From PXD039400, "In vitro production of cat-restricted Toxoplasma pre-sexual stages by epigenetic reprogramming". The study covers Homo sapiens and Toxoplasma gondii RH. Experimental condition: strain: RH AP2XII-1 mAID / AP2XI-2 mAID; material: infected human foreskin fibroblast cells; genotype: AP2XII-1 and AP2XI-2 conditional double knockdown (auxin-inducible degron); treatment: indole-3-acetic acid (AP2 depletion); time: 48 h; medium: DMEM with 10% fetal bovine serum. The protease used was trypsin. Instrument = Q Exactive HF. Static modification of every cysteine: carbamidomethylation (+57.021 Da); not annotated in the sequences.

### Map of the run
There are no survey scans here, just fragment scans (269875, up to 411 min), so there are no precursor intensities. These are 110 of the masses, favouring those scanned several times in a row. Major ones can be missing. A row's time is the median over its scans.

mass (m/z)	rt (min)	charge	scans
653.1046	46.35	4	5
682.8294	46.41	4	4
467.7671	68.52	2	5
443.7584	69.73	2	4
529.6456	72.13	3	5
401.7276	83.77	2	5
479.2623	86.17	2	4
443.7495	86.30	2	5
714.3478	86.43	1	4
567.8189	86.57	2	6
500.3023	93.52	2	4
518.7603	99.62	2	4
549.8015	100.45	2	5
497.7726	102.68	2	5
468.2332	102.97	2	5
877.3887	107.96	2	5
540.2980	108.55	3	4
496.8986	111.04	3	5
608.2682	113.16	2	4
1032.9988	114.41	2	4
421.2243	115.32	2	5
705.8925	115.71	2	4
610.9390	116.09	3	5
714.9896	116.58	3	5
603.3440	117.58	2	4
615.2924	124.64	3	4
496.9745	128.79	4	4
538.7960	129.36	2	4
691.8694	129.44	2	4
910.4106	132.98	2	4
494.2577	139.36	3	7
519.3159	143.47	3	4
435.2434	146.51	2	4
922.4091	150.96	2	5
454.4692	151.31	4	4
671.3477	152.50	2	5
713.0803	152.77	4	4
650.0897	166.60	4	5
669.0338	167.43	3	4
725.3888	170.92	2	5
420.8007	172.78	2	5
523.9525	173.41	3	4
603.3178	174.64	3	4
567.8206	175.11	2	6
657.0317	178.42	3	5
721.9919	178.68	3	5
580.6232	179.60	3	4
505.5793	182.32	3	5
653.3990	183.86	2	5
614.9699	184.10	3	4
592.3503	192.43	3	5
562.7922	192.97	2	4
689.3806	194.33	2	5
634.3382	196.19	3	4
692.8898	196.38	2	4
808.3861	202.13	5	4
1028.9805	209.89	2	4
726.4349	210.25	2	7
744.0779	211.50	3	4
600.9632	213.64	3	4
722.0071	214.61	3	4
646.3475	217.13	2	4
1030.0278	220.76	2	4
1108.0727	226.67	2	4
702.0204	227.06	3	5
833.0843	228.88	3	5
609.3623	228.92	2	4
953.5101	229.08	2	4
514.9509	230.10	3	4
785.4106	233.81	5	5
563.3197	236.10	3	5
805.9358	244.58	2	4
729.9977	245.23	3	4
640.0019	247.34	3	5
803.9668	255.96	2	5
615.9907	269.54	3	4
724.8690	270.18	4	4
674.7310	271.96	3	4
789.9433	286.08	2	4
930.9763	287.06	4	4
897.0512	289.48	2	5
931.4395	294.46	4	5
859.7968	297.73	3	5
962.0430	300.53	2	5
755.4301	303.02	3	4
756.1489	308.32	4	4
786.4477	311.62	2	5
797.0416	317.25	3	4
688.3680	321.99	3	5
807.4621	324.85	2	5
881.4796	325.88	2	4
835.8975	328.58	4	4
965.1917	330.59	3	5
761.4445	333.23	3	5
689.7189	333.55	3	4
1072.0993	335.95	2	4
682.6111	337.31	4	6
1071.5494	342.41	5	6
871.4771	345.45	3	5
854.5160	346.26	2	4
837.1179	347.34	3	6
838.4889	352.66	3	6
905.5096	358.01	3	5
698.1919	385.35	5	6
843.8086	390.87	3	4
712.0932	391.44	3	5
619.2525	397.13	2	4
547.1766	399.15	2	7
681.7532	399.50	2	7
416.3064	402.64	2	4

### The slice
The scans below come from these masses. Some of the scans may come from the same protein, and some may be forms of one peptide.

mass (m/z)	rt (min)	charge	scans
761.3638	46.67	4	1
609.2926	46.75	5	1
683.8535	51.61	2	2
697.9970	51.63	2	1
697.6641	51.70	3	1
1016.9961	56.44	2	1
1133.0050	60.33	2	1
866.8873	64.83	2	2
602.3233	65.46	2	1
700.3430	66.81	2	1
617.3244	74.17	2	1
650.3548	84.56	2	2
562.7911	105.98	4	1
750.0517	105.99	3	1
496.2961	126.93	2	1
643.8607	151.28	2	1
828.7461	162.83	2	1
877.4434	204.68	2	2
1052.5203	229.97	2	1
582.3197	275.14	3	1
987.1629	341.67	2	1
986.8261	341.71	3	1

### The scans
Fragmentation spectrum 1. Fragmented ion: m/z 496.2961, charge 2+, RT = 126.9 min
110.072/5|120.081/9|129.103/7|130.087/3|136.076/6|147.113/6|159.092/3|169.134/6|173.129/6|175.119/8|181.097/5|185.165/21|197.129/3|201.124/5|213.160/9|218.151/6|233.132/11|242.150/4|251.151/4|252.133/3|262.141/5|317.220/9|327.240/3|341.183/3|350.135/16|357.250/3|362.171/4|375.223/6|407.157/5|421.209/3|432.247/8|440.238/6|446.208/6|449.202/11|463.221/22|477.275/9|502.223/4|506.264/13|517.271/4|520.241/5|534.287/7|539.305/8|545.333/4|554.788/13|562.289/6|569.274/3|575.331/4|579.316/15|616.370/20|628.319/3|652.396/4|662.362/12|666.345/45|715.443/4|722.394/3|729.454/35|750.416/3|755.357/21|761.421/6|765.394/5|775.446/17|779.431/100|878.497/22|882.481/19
Peptide matches:
* IVLSFDVAK (very high)
Peak labels: 120.081 [immonium F], 129.103 [y1-H2O], 130.087 [y1-NH3], 147.113 [y1], 185.165 [a2], 201.124 [y2-NH3], 213.160 [b2], 218.151 [y2], 317.220 [y3], 350.135 [int(SFD)], 362.171 [int(FDV)], 432.247 [y4], 449.202 [int(SFDV)], 463.221 [int(LSFD)], 562.289 [y5-NH3], 579.316 [y5], 666.345 [y6], 761.421 [y7-H2O], 779.431 [y7], 878.497 [y8]
Likely interfering peptide: M(+15.99)ILAGLLDK/2 at m/z 495.29, with 262.141 [y2], 375.223 [y3], 545.333 [y5], 616.370 [y6], 729.454 [y7]

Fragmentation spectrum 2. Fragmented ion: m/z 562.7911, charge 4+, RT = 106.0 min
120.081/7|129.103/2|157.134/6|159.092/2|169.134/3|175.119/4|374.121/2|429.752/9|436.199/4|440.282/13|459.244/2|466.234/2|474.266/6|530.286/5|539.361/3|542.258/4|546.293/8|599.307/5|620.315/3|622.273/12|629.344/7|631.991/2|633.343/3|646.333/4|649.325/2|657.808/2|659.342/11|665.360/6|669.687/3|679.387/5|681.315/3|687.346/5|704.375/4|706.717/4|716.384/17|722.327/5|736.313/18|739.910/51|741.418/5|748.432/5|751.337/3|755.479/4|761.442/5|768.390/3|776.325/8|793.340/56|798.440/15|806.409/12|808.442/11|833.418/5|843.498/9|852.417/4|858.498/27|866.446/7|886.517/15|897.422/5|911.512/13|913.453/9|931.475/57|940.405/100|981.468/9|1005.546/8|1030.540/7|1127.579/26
Peptide matches:
* KDSQTVFVSEPVSQSVAHFR (very high)
Peak labels: 120.081 [immonium F], 175.119 [y1], 459.244 [y3], 466.234 [y8++], 530.286 [y4], 542.258 [b5-H2O], 620.315 [y11-NH3++], 629.344 [y5], 659.342 [b6], 716.384 [y6], 806.409 [b7], 913.453 [y8-H2O], 931.475 [y8], 1030.540 [y9], 1127.579 [y10]
Likely interfering peptide: AIFGNWCTR/2 at m/z 562.77, with 436.199 [y3], 622.273 [y4], 793.340 [y6], 940.405 [y7]

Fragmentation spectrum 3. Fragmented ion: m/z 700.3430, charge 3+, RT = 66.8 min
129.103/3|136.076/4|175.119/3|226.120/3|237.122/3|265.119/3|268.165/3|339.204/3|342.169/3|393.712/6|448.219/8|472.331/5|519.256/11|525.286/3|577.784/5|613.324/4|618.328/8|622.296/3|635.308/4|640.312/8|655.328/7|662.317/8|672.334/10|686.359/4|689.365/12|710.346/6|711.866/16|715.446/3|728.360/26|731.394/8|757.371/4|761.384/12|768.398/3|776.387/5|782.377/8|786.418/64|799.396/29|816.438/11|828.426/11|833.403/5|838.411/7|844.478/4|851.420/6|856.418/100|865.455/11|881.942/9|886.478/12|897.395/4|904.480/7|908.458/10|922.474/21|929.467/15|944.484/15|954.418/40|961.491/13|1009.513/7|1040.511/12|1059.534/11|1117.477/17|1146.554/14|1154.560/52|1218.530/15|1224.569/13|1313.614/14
Peptide matches:
* VLREDDAGPSDSAPAVAWDK (very high)
Peak labels: 129.103 [y1-H2O], 226.120 [int(AGP)], 268.165 [int(PAV)], 339.204 [int(APAV)], 393.712 [y7++], 448.219 [y3], 519.256 [y4], 525.286 [int(PAVAW)], 613.324 [b5], 618.328 [y5], 622.296 [y12++], 640.312 [int(PAVAWD)], 672.334 [y6-NH3], 689.365 [y6], 710.346 [b6-H2O], 728.360 [b6], 768.398 [y7-H2O], 782.377 [b7-NH3], 786.418 [y7], 799.396 [b7], 828.426 [a8], 838.411 [b8-H2O], 856.418 [b8], 944.484 [y9], 1040.511 [b10], 1146.554 [y11], 1224.569 [b12-H2O], 1313.614 [b13]

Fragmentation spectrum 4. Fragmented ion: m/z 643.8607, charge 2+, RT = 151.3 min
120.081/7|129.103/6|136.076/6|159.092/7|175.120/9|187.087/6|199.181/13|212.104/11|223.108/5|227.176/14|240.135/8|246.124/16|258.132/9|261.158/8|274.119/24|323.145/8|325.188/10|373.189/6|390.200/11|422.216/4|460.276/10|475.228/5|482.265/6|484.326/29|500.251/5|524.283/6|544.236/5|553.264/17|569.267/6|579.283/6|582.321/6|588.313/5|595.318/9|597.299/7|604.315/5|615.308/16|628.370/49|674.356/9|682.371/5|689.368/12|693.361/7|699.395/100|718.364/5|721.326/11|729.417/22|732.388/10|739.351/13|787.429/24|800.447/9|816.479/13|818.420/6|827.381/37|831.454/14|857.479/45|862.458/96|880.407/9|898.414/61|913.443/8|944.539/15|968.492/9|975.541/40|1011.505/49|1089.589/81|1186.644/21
Peptide matches:
* VPNIYPWIQR isolated at M+1 (very high)
Peak labels: 136.076 [immonium Y], 159.092 [immonium W], 175.120 [y1], 325.188 [int(PNI)], 682.371 [y5-NH3], 699.395 [y5], 862.458 [y6], 975.541 [y7], 1089.589 [y8], 1186.644 [y9]

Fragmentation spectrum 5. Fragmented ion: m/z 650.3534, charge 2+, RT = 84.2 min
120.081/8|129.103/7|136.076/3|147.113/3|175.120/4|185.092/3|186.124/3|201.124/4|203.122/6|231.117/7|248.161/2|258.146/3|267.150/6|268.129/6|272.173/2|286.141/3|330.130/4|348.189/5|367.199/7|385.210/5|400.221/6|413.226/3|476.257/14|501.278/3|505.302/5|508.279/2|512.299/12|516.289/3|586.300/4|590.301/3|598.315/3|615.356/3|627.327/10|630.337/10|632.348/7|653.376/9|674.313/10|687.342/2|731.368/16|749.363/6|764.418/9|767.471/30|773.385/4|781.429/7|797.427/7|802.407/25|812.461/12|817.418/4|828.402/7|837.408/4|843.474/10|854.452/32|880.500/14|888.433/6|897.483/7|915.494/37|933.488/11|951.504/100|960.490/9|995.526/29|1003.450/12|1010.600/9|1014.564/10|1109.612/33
Peptide matches:
* (+42.01)-AATVLATETQPR (very high)
Peak labels: 175.120 [y1], 185.092 [b2], 258.146 [a3], 268.129 [b3-H2O], 272.173 [y2], 286.141 [b3], 367.199 [b4-H2O], 385.210 [b4], 501.278 [y4], 731.368 [y6], 802.407 [y7], 897.483 [y8-H2O], 915.494 [y8], 1014.564 [y9]

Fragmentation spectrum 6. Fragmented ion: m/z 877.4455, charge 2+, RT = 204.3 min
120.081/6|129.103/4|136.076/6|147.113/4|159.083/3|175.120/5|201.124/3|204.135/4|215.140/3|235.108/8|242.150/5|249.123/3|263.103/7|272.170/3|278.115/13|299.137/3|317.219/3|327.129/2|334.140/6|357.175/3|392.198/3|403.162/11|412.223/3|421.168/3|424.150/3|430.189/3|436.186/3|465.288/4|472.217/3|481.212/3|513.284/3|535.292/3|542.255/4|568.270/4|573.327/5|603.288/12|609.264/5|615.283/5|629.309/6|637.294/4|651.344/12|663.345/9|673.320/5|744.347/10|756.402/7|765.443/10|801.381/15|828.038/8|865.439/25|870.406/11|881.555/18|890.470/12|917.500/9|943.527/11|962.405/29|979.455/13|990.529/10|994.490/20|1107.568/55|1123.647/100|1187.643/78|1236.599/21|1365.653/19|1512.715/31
Peptide matches:
* LQFEELEVDYEAIR (high)
Peak labels: 120.081 [immonium F], 136.076 [immonium Y], 175.120 [y1], 242.150 [b2], 651.344 [y5], 865.439 [y7], 994.490 [y8], 1107.568 [y9], 1236.599 [y10], 1365.653 [y11], 1512.715 [y12]

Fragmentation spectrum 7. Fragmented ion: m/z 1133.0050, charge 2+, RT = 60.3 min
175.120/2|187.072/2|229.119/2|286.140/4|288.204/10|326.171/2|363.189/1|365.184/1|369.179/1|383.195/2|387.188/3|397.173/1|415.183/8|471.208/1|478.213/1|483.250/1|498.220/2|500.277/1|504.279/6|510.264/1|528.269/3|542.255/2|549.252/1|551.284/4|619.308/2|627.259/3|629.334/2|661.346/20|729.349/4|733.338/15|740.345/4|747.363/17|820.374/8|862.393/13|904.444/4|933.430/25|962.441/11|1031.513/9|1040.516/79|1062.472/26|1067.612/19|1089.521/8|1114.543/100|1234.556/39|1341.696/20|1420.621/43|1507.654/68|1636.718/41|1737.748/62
Peptide matches:
* GEVEITESGETAEADQDTDIR (very high)
Peak labels: 175.120 [y1], 187.072 [b2], 229.119 [int(EV)], 286.140 [b3], 288.204 [y2], 387.188 [a4], 397.173 [b4-H2O], 415.183 [b4], 500.277 [a5], 504.279 [y4], 528.269 [b5], 619.308 [y5], 729.349 [y6-H2O], 740.345 [b7-H2O], 747.363 [y6], 862.393 [y7], 933.430 [y8], 1062.472 [y9], 1234.556 [y11], 1420.621 [y13], 1507.654 [y14], 1737.748 [y16]

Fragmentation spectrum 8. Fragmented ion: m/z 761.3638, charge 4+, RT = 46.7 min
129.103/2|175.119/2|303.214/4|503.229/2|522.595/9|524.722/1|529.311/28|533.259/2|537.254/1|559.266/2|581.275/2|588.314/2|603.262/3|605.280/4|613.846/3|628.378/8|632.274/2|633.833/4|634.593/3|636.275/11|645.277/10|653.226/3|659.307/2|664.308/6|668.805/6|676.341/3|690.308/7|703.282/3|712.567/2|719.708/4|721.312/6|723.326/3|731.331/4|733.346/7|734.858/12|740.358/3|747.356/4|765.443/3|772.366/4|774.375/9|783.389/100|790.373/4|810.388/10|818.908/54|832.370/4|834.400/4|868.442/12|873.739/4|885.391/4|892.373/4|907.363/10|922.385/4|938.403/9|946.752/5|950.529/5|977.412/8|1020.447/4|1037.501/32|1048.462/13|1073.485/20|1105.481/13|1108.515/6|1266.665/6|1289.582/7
Peptide matches:
* DKETESATDAGTTVAPSDTQSNAHVPEKR (very high)
Peak labels: 175.119 [y1], 303.214 [y2], 522.595 [y14+++], 524.722 [b10++], 529.311 [y4], 603.262 [b5], 628.378 [y5], 633.833 [y11++], 645.277 [b13-H2O++], 690.308 [b6], 734.858 [y13++], 765.443 [y6], 774.375 [y14-H2O++], 783.389 [y14++], 810.388 [y15-NH3++], 818.908 [y15++], 868.442 [y16++], 950.529 [y8], 977.412 [b9], 1020.447 [a10], 1048.462 [b10], 1105.481 [b11], 1266.665 [y11]

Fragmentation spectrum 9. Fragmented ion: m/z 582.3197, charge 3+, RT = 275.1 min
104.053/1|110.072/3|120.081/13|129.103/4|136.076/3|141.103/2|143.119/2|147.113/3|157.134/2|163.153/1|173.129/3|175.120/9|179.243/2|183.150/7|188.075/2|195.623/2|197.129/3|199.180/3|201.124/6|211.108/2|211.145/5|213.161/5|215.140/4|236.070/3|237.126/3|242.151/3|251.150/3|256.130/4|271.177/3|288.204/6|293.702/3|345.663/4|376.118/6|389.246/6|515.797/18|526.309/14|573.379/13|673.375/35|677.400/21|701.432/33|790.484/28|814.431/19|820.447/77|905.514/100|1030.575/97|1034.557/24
Peptide matches:
* SN(+0.98)GSLALAPLFFHTLR (high)
Peak labels: 110.072 [immonium H], 120.081 [immonium F], 173.129 [int(SL-CO)], 175.120 [y1], 183.150 [int(PL-CO)], 197.129 [int(TL-H2O)], 201.124 [int(SL)], 211.145 [int(PL)], 215.140 [int(TL)], 271.177 [y2-NH3], 288.204 [y2], 389.246 [y3], 515.797 [y8++], 526.309 [y4], 673.375 [y5], 820.447 [y6], 1030.575 [y8]

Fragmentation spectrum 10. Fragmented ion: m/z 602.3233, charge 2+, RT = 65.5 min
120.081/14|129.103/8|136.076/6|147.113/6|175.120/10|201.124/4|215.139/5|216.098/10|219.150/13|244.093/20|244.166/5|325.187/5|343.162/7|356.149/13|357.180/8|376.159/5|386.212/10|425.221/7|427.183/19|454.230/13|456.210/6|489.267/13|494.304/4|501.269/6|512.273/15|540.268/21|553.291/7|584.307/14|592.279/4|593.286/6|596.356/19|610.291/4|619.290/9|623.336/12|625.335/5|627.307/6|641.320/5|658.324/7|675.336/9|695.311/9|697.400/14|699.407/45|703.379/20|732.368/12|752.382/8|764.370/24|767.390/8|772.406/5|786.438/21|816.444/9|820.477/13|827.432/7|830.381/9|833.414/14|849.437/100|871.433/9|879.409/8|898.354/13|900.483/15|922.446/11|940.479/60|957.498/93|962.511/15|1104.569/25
Peptide matches:
* VFGNSPINEVK (very high)
Peak labels: 120.081 [immonium F], 129.103 [y1-H2O], 147.113 [y1], 219.150 [a2], 325.187 [int(PIN)], 343.162 [int(NEV)], 357.180 [int(INE)], 454.230 [int(PINE)], 489.267 [y4], 699.407 [y6], 786.438 [y7], 900.483 [y8], 940.479 [y9-NH3], 957.498 [y9], 1104.569 [y10]

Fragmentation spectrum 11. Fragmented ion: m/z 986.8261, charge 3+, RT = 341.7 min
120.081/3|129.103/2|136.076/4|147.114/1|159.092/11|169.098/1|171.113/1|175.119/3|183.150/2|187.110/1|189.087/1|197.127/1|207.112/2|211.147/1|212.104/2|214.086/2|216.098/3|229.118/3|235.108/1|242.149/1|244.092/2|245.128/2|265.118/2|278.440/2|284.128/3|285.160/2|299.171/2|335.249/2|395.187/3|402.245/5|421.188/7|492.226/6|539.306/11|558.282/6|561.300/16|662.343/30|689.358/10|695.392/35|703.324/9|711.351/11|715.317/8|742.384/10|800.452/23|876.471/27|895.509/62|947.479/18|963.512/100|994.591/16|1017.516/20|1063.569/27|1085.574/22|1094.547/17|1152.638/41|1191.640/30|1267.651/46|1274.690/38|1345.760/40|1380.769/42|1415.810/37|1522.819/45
Peptide matches:
* AYWASEAEQVATEAALDSAVSLGVHAVGR (high)
Peak labels: 136.076 [immonium Y], 159.092 [immonium W], 169.098 [int(VS-H2O)], 171.113 [int(VA)], 175.119 [y1], 187.110 [int(VS)], 207.112 [a2], 229.118 [int(LD)], 235.108 [b2], 299.171 [int(QVA)], 402.245 [y4], 421.188 [b3], 492.226 [b4], 539.306 [y5], 695.392 [y7], 895.509 [y9], 994.591 [y10], 1017.516 [y21-NH3++], 1152.638 [y12], 1267.651 [y13], 1380.769 [y14], 1522.819 [y16]

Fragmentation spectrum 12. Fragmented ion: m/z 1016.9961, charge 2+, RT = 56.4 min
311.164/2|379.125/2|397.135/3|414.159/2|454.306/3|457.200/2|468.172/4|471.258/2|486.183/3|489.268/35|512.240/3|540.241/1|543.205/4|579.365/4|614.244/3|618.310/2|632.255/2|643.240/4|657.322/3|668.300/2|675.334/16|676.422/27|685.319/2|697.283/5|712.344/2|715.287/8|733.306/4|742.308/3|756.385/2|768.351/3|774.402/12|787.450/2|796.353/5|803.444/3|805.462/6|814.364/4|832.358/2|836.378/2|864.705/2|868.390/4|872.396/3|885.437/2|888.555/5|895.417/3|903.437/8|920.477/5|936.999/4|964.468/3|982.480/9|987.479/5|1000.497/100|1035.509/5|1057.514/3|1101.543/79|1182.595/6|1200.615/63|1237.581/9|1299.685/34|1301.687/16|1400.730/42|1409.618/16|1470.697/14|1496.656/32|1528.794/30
Peptide matches:
* EESSAGATVVTPEVGEPSGTK isolated at M+1 (very high)
Peak labels: 471.258 [y5-H2O], 486.183 [b5-H2O], 489.268 [y5], 512.240 [int(PEVGE)], 543.205 [b6-H2O], 614.244 [b7-H2O], 618.310 [y6], 632.255 [b7], 657.322 [y7-H2O], 675.334 [y7], 715.287 [b8-H2O], 733.306 [b8], 756.385 [y8-H2O], 774.402 [y8], 814.364 [b9-H2O], 885.437 [y9-H2O], 903.437 [y9], 982.480 [y10-H2O], 1000.497 [y10], 1101.543 [y11], 1182.595 [y12-H2O], 1200.615 [y12], 1299.685 [y13], 1400.730 [y14], 1528.794 [y16]

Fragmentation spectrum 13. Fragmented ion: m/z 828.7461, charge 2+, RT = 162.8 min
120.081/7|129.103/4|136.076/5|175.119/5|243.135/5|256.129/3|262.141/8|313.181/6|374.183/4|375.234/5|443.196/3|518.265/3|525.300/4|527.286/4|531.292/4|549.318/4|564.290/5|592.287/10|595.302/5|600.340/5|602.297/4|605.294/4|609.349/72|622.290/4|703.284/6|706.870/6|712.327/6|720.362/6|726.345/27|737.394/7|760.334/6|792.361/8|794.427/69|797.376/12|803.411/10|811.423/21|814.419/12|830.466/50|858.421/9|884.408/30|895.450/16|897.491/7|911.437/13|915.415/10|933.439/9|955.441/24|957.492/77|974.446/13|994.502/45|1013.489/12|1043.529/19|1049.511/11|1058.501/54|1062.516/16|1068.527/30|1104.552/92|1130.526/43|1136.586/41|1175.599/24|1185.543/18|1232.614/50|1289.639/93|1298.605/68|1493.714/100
Peptide matches: none found
A peptide near this m/z would explain some peaks: LASSVGSQNFGFGGAFYGQPHLSR/3 at m/z 828.75, with 175.119 [y1], 375.234 [y3], 609.349 [y5], 794.427 [y7], 957.492 [y8], 1104.552 [y9], 1175.599 [y10], 1232.614 [y11], 1289.639 [y12]

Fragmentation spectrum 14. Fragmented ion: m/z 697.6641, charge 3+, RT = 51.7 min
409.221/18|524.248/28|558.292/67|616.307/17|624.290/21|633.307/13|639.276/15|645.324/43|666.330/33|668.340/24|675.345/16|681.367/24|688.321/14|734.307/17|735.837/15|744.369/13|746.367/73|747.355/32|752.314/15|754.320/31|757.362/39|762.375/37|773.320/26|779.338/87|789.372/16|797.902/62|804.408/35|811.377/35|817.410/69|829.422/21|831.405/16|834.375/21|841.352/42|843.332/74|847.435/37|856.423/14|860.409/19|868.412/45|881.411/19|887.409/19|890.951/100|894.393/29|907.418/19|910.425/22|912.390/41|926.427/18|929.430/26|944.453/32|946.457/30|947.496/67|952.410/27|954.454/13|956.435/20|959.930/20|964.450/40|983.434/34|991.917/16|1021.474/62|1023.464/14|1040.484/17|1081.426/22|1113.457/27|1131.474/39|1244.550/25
Peptide matches:
* SEELKIEDNSEATSPQEGK (high)
Peak labels: 558.292 [y5], 645.324 [y6], 746.367 [y7], 817.410 [y8], 829.422 [b7], 929.430 [y9-NH3], 944.453 [b8], 946.457 [y9], 1040.484 [b9-H2O], 1244.550 [y12-H2O]
Likely interfering peptide: DGDNQSRPSSSLM(+15.99)GDDFSR/3 at m/z 696.30, with 409.221 [y3], 524.248 [y4], 639.276 [y5], 773.320 [b7], 843.332 [y7], 1131.474 [b11]

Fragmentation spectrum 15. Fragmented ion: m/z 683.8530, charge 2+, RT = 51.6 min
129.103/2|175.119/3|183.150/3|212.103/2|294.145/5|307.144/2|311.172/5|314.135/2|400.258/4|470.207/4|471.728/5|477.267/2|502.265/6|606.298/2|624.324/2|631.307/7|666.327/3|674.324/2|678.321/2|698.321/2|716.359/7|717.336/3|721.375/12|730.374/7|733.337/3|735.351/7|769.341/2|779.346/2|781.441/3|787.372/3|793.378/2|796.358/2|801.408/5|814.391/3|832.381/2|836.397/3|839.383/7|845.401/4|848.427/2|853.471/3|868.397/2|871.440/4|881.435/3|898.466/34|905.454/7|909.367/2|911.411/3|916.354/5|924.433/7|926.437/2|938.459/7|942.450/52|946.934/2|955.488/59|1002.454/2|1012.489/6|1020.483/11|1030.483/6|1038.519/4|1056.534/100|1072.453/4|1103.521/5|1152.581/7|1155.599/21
Peptide matches:
* NPVTGPAVETPER (very high)
Peak labels: 175.119 [y1], 212.103 [b2], 294.145 [b3-NH3], 311.172 [b3], 502.265 [y4], 631.307 [y5], 730.374 [y6], 801.408 [y7], 881.435 [y8-NH3], 898.466 [y8], 938.459 [y9-NH3], 955.488 [y9], 1038.519 [y10-H2O], 1056.534 [y10], 1155.599 [y11]
Likely interfering peptide: SEPIPESNDGPVK/2 at m/z 684.84, with 314.135 [b3], 400.258 [y4], 716.359 [y7], 845.401 [y8], 942.450 [y9]

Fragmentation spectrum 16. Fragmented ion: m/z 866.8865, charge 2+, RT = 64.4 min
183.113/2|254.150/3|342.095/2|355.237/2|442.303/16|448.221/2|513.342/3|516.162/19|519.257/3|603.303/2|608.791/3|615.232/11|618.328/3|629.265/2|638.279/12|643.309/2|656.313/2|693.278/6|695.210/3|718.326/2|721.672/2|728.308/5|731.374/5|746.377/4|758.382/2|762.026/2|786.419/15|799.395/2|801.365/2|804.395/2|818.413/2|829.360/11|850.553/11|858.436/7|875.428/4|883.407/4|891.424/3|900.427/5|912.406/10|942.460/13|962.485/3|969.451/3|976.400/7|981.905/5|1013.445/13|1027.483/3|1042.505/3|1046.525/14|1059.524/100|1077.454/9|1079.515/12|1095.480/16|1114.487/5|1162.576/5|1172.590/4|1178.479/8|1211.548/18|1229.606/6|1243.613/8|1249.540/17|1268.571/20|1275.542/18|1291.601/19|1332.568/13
Peptide matches:
* EDDAGPSDSAPAVAWDK isolated at M+2 (moderate)
Peak labels: 342.095 [b3-H2O], 448.221 [y3], 519.257 [y4], 618.328 [y5], 786.419 [y7], 801.365 [y16++], 1042.505 [y10-NH3], 1059.524 [y10], 1243.613 [y12]

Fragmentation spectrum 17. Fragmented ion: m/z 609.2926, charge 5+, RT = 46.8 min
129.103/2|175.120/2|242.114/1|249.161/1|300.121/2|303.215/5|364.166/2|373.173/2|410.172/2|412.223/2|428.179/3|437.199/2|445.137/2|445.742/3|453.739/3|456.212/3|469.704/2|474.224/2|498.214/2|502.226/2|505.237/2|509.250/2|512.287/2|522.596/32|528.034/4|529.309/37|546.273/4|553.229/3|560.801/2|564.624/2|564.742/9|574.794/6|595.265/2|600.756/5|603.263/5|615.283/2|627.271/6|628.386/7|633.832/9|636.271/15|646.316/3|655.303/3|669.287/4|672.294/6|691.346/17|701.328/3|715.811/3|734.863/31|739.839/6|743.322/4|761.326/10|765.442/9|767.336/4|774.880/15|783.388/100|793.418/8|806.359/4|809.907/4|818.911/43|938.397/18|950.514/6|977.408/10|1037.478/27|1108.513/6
Same neutral mass as scan 8, at another charge and at about the same time. The peaks in common include that scan's y5, y6, y8, y11++, y13++, y14++, y14+++ and y15++.
Peptide matches:
* DKETESATDAGTTVAPSDTQSNAHVPEKR (very high)
Peak labels: 175.120 [y1], 300.121 [int(PSD)], 303.215 [y2], 373.173 [b3], 456.212 [b4-H2O], 474.224 [b4], 512.287 [y4-NH3], 522.596 [y14+++], 529.309 [y4], 546.273 [y15+++], 574.794 [y10-NH3++], 603.263 [b5], 628.386 [y5], 633.832 [y11++], 672.294 [b6-H2O], 691.346 [y12++], 734.863 [y13++], 743.322 [b7-H2O], 761.326 [b7], 765.442 [y6], 774.880 [y14-NH3++], 783.388 [y14++], 809.907 [y15-H2O++], 818.911 [y15++], 950.514 [y8], 977.408 [b9]

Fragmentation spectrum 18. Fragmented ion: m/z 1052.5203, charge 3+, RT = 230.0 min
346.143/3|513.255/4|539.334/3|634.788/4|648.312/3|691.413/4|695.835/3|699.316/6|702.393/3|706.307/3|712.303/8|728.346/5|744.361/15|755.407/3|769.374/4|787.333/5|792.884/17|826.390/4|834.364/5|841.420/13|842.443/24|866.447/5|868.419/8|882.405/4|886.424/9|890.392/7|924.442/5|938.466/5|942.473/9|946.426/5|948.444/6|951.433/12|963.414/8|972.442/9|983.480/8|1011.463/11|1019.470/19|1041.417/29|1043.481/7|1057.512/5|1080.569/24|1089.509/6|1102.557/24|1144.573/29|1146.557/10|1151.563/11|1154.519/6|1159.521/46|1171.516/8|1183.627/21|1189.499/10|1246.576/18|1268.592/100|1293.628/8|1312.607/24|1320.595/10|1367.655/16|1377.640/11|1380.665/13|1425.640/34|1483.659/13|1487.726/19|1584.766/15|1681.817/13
Peptide matches:
* LALETADEVVSVTETIDVPQACIADNHSR isolated at M+2 (high)
Peak labels: 513.255 [y4], 634.788 [y11++], 699.316 [y6], 942.473 [b9], 972.442 [y8], 1043.481 [y9], 1154.519 [y10-NH3], 1171.516 [y10], 1268.592 [y11], 1367.655 [y12]

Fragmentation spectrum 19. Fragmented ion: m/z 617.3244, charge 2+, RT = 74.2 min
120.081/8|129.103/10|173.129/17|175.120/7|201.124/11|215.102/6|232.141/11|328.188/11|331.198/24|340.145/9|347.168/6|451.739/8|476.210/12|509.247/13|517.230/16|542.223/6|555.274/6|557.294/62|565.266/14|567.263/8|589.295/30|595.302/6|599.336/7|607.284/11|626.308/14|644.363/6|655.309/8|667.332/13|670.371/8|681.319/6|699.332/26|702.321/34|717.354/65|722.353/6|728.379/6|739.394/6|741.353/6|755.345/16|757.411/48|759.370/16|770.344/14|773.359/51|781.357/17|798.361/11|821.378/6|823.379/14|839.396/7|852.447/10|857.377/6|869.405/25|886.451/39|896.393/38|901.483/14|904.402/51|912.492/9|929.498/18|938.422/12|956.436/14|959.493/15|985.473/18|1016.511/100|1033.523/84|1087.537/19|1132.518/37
Peptide matches:
* TVFESIPEPSK (very high)
Peak labels: 120.081 [immonium F], 129.103 [y1-H2O], 173.129 [a2], 201.124 [b2], 331.198 [y3], 557.294 [y5], 739.394 [y7-H2O], 757.411 [y7], 886.451 [y8], 1033.523 [y9], 1087.537 [b10]

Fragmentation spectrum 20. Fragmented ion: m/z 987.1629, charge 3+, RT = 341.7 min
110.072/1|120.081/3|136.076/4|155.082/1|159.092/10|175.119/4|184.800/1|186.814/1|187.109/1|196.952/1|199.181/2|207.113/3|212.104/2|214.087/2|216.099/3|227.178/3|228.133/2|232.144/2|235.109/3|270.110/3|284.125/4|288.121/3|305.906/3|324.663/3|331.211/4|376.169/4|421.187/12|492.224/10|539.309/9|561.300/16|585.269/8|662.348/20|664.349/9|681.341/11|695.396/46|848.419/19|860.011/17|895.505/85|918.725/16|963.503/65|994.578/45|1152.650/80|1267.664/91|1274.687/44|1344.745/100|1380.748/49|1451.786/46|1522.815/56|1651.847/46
Peptide matches:
* AYWASEAEQVATEAALDSAVSLGVHAVGR isolated at M+1 (very high)
Peak labels: 110.072 [immonium H], 136.076 [immonium Y], 159.092 [immonium W], 175.119 [y1], 187.109 [int(VS)], 207.113 [a2], 228.133 [int(QV)], 232.144 [y2], 235.109 [b2], 270.110 [int(ASE-H2O)], 288.121 [int(ASE)], 331.211 [y3], 421.187 [b3], 492.224 [b4], 539.309 [y5], 695.396 [y7], 895.505 [y9], 994.578 [y10], 1152.650 [y12], 1267.664 [y13], 1380.748 [y14], 1451.786 [y15], 1522.815 [y16], 1651.847 [y17]

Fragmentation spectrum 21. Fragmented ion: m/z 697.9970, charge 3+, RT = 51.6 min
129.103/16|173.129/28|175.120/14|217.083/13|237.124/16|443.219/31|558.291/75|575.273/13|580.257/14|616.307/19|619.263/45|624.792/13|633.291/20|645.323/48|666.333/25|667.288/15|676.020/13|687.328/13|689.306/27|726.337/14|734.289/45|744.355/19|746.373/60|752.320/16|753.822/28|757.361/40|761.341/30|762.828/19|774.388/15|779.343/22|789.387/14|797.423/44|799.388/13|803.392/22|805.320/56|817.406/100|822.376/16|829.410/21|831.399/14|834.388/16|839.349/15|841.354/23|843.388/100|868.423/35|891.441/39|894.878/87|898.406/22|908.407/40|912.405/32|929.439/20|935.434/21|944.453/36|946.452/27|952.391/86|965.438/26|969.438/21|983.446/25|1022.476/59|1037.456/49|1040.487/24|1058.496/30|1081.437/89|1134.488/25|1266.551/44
Peptide matches:
* SEELKIEDNSEATSPQEGK isolated at M+1 (high)
Peak labels: 129.103 [y1-H2O], 217.083 [b2], 558.291 [y5], 645.323 [y6], 746.373 [y7], 799.388 [y8-H2O], 817.406 [y8], 935.434 [b17-H2O++], 944.453 [b8], 946.452 [y9], 1040.487 [b9-H2O], 1058.496 [b9]

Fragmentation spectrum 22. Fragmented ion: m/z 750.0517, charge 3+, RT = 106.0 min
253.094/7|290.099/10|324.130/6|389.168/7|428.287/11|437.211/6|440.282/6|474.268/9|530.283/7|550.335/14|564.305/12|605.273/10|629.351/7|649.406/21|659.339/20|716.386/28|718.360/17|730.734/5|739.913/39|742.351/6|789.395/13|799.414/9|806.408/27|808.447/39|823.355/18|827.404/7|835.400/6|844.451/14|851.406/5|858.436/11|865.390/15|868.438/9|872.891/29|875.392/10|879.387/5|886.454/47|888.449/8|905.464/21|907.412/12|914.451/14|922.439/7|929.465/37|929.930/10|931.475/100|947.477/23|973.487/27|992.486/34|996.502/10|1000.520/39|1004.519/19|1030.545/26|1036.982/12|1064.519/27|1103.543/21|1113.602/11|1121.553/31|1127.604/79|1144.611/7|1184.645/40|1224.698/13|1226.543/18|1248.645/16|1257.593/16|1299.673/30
Same neutral mass as scan 2, at another charge and at about the same time. Shared peaks include scan 2's b6, b7, y4, y5, y6, y8 and y9.
Peptide matches:
* KDSQTVFVSEPVSQSVAHFR (very high)
Peak labels: 530.283 [y4], 564.305 [y10++], 629.351 [y5], 659.339 [b6], 716.386 [y6], 806.408 [b7], 827.404 [y7-NH3], 844.451 [y7], 886.454 [b17-H2O++], 888.449 [b8-NH3], 905.464 [b8], 914.451 [y8-NH3], 931.475 [y8], 1030.545 [y9], 1103.543 [b10-H2O], 1121.553 [b10], 1127.604 [y10], 1299.673 [b12-H2O]

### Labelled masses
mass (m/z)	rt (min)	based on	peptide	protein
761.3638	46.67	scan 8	DKETESATDAGTTVAPSDTQSNAHVPEKR	Uncharacterized protein (A0A7J6K5G0)
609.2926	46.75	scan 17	DKETESATDAGTTVAPSDTQSNAHVPEKR	Uncharacterized protein (A0A7J6K5G0)
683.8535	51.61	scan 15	NPVTGPAVETPER	GPI mannosyltransferase 2 (V4ZMD5)
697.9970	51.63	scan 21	SEELKIEDNSEATSPQEGK isolated at M+1	Uncharacterized protein (A0A7J6K5G0)
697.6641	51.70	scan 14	SEELKIEDNSEATSPQEGK	Uncharacterized protein (A0A7J6K5G0)
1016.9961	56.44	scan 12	EESSAGATVVTPEVGEPSGTK isolated at M+1	Uncharacterized protein (A0A7J6K5G0)
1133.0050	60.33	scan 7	GEVEITESGETAEADQDTDIR	Uncharacterized protein (A0A7J6K5G0)
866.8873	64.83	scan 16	EDDAGPSDSAPAVAWDK isolated at M+2 (uncertain)	Uncharacterized protein (A0A7J6K5G0), if the peptide is right
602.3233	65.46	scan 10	VFGNSPINEVK	GPI mannosyltransferase 2 (V4ZMD5)
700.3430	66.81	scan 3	VLREDDAGPSDSAPAVAWDK	Uncharacterized protein (A0A7J6K5G0)
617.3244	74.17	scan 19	TVFESIPEPSK	Uncharacterized protein (A0A7J6K5G0)
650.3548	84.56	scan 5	(+42.01)-AATVLATETQPR	Uncharacterized protein (A0A7J6K5G0)
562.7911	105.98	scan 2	KDSQTVFVSEPVSQSVAHFR	Uncharacterized protein (A0A7J6K5G0)
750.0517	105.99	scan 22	KDSQTVFVSEPVSQSVAHFR	Uncharacterized protein (A0A7J6K5G0)
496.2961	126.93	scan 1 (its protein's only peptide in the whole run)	IVLSFDVAK	Uncharacterized protein (B6KMP0) (rests on one peptide)
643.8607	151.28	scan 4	VPNIYPWIQR isolated at M+1	GPI mannosyltransferase 2 (V4ZMD5)
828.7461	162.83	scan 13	unassigned	-
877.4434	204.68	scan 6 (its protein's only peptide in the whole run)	LQFEELEVDYEAIR	BICD2 (rests on one peptide)
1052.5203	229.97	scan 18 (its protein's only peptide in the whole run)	LALETADEVVSVTETIDVPQACIADNHSR isolated at M+2	Uncharacterized protein (B6KMP0) (rests on one peptide)
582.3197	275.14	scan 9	SN(+0.98)GSLALAPLFFHTLR	GPI mannosyltransferase 2 (V4ZMD5)
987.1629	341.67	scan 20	AYWASEAEQVATEAALDSAVSLGVHAVGR isolated at M+1	GPI mannosyltransferase 2 (V4ZMD5)
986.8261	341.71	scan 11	AYWASEAEQVATEAALDSAVSLGVHAVGR	GPI mannosyltransferase 2 (V4ZMD5)

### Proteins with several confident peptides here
- Scans 1 and 18: 2 peptides of Uncharacterized protein (BN1205_031970, B6KMP0, Toxoplasma gondii). These scans cover residues 113-121 and 171-199 of its 376 residues.
- Scans 2, 3, 5, 7, 8, 12, 14, 17, 19, 21 and 22: 8 peptides of Uncharacterized protein (TGRH88_034210, A0A7J6K5G0, Toxoplasma gondii). These scans cover residues 2-13, 42-80, 125-153, 162-182, 256-276, 312-322 and 335-354 of its 739 residues. Scan 16 may belong here too.
- Scans 4, 9, 10, 11, 15 and 20: 5 peptides of GPI mannosyltransferase 2 (BN1205_017520, V4ZMD5, Toxoplasma gondii). These scans cover residues 245-255, 653-668, 922-963 and 1007-1016 of its 1296 residues.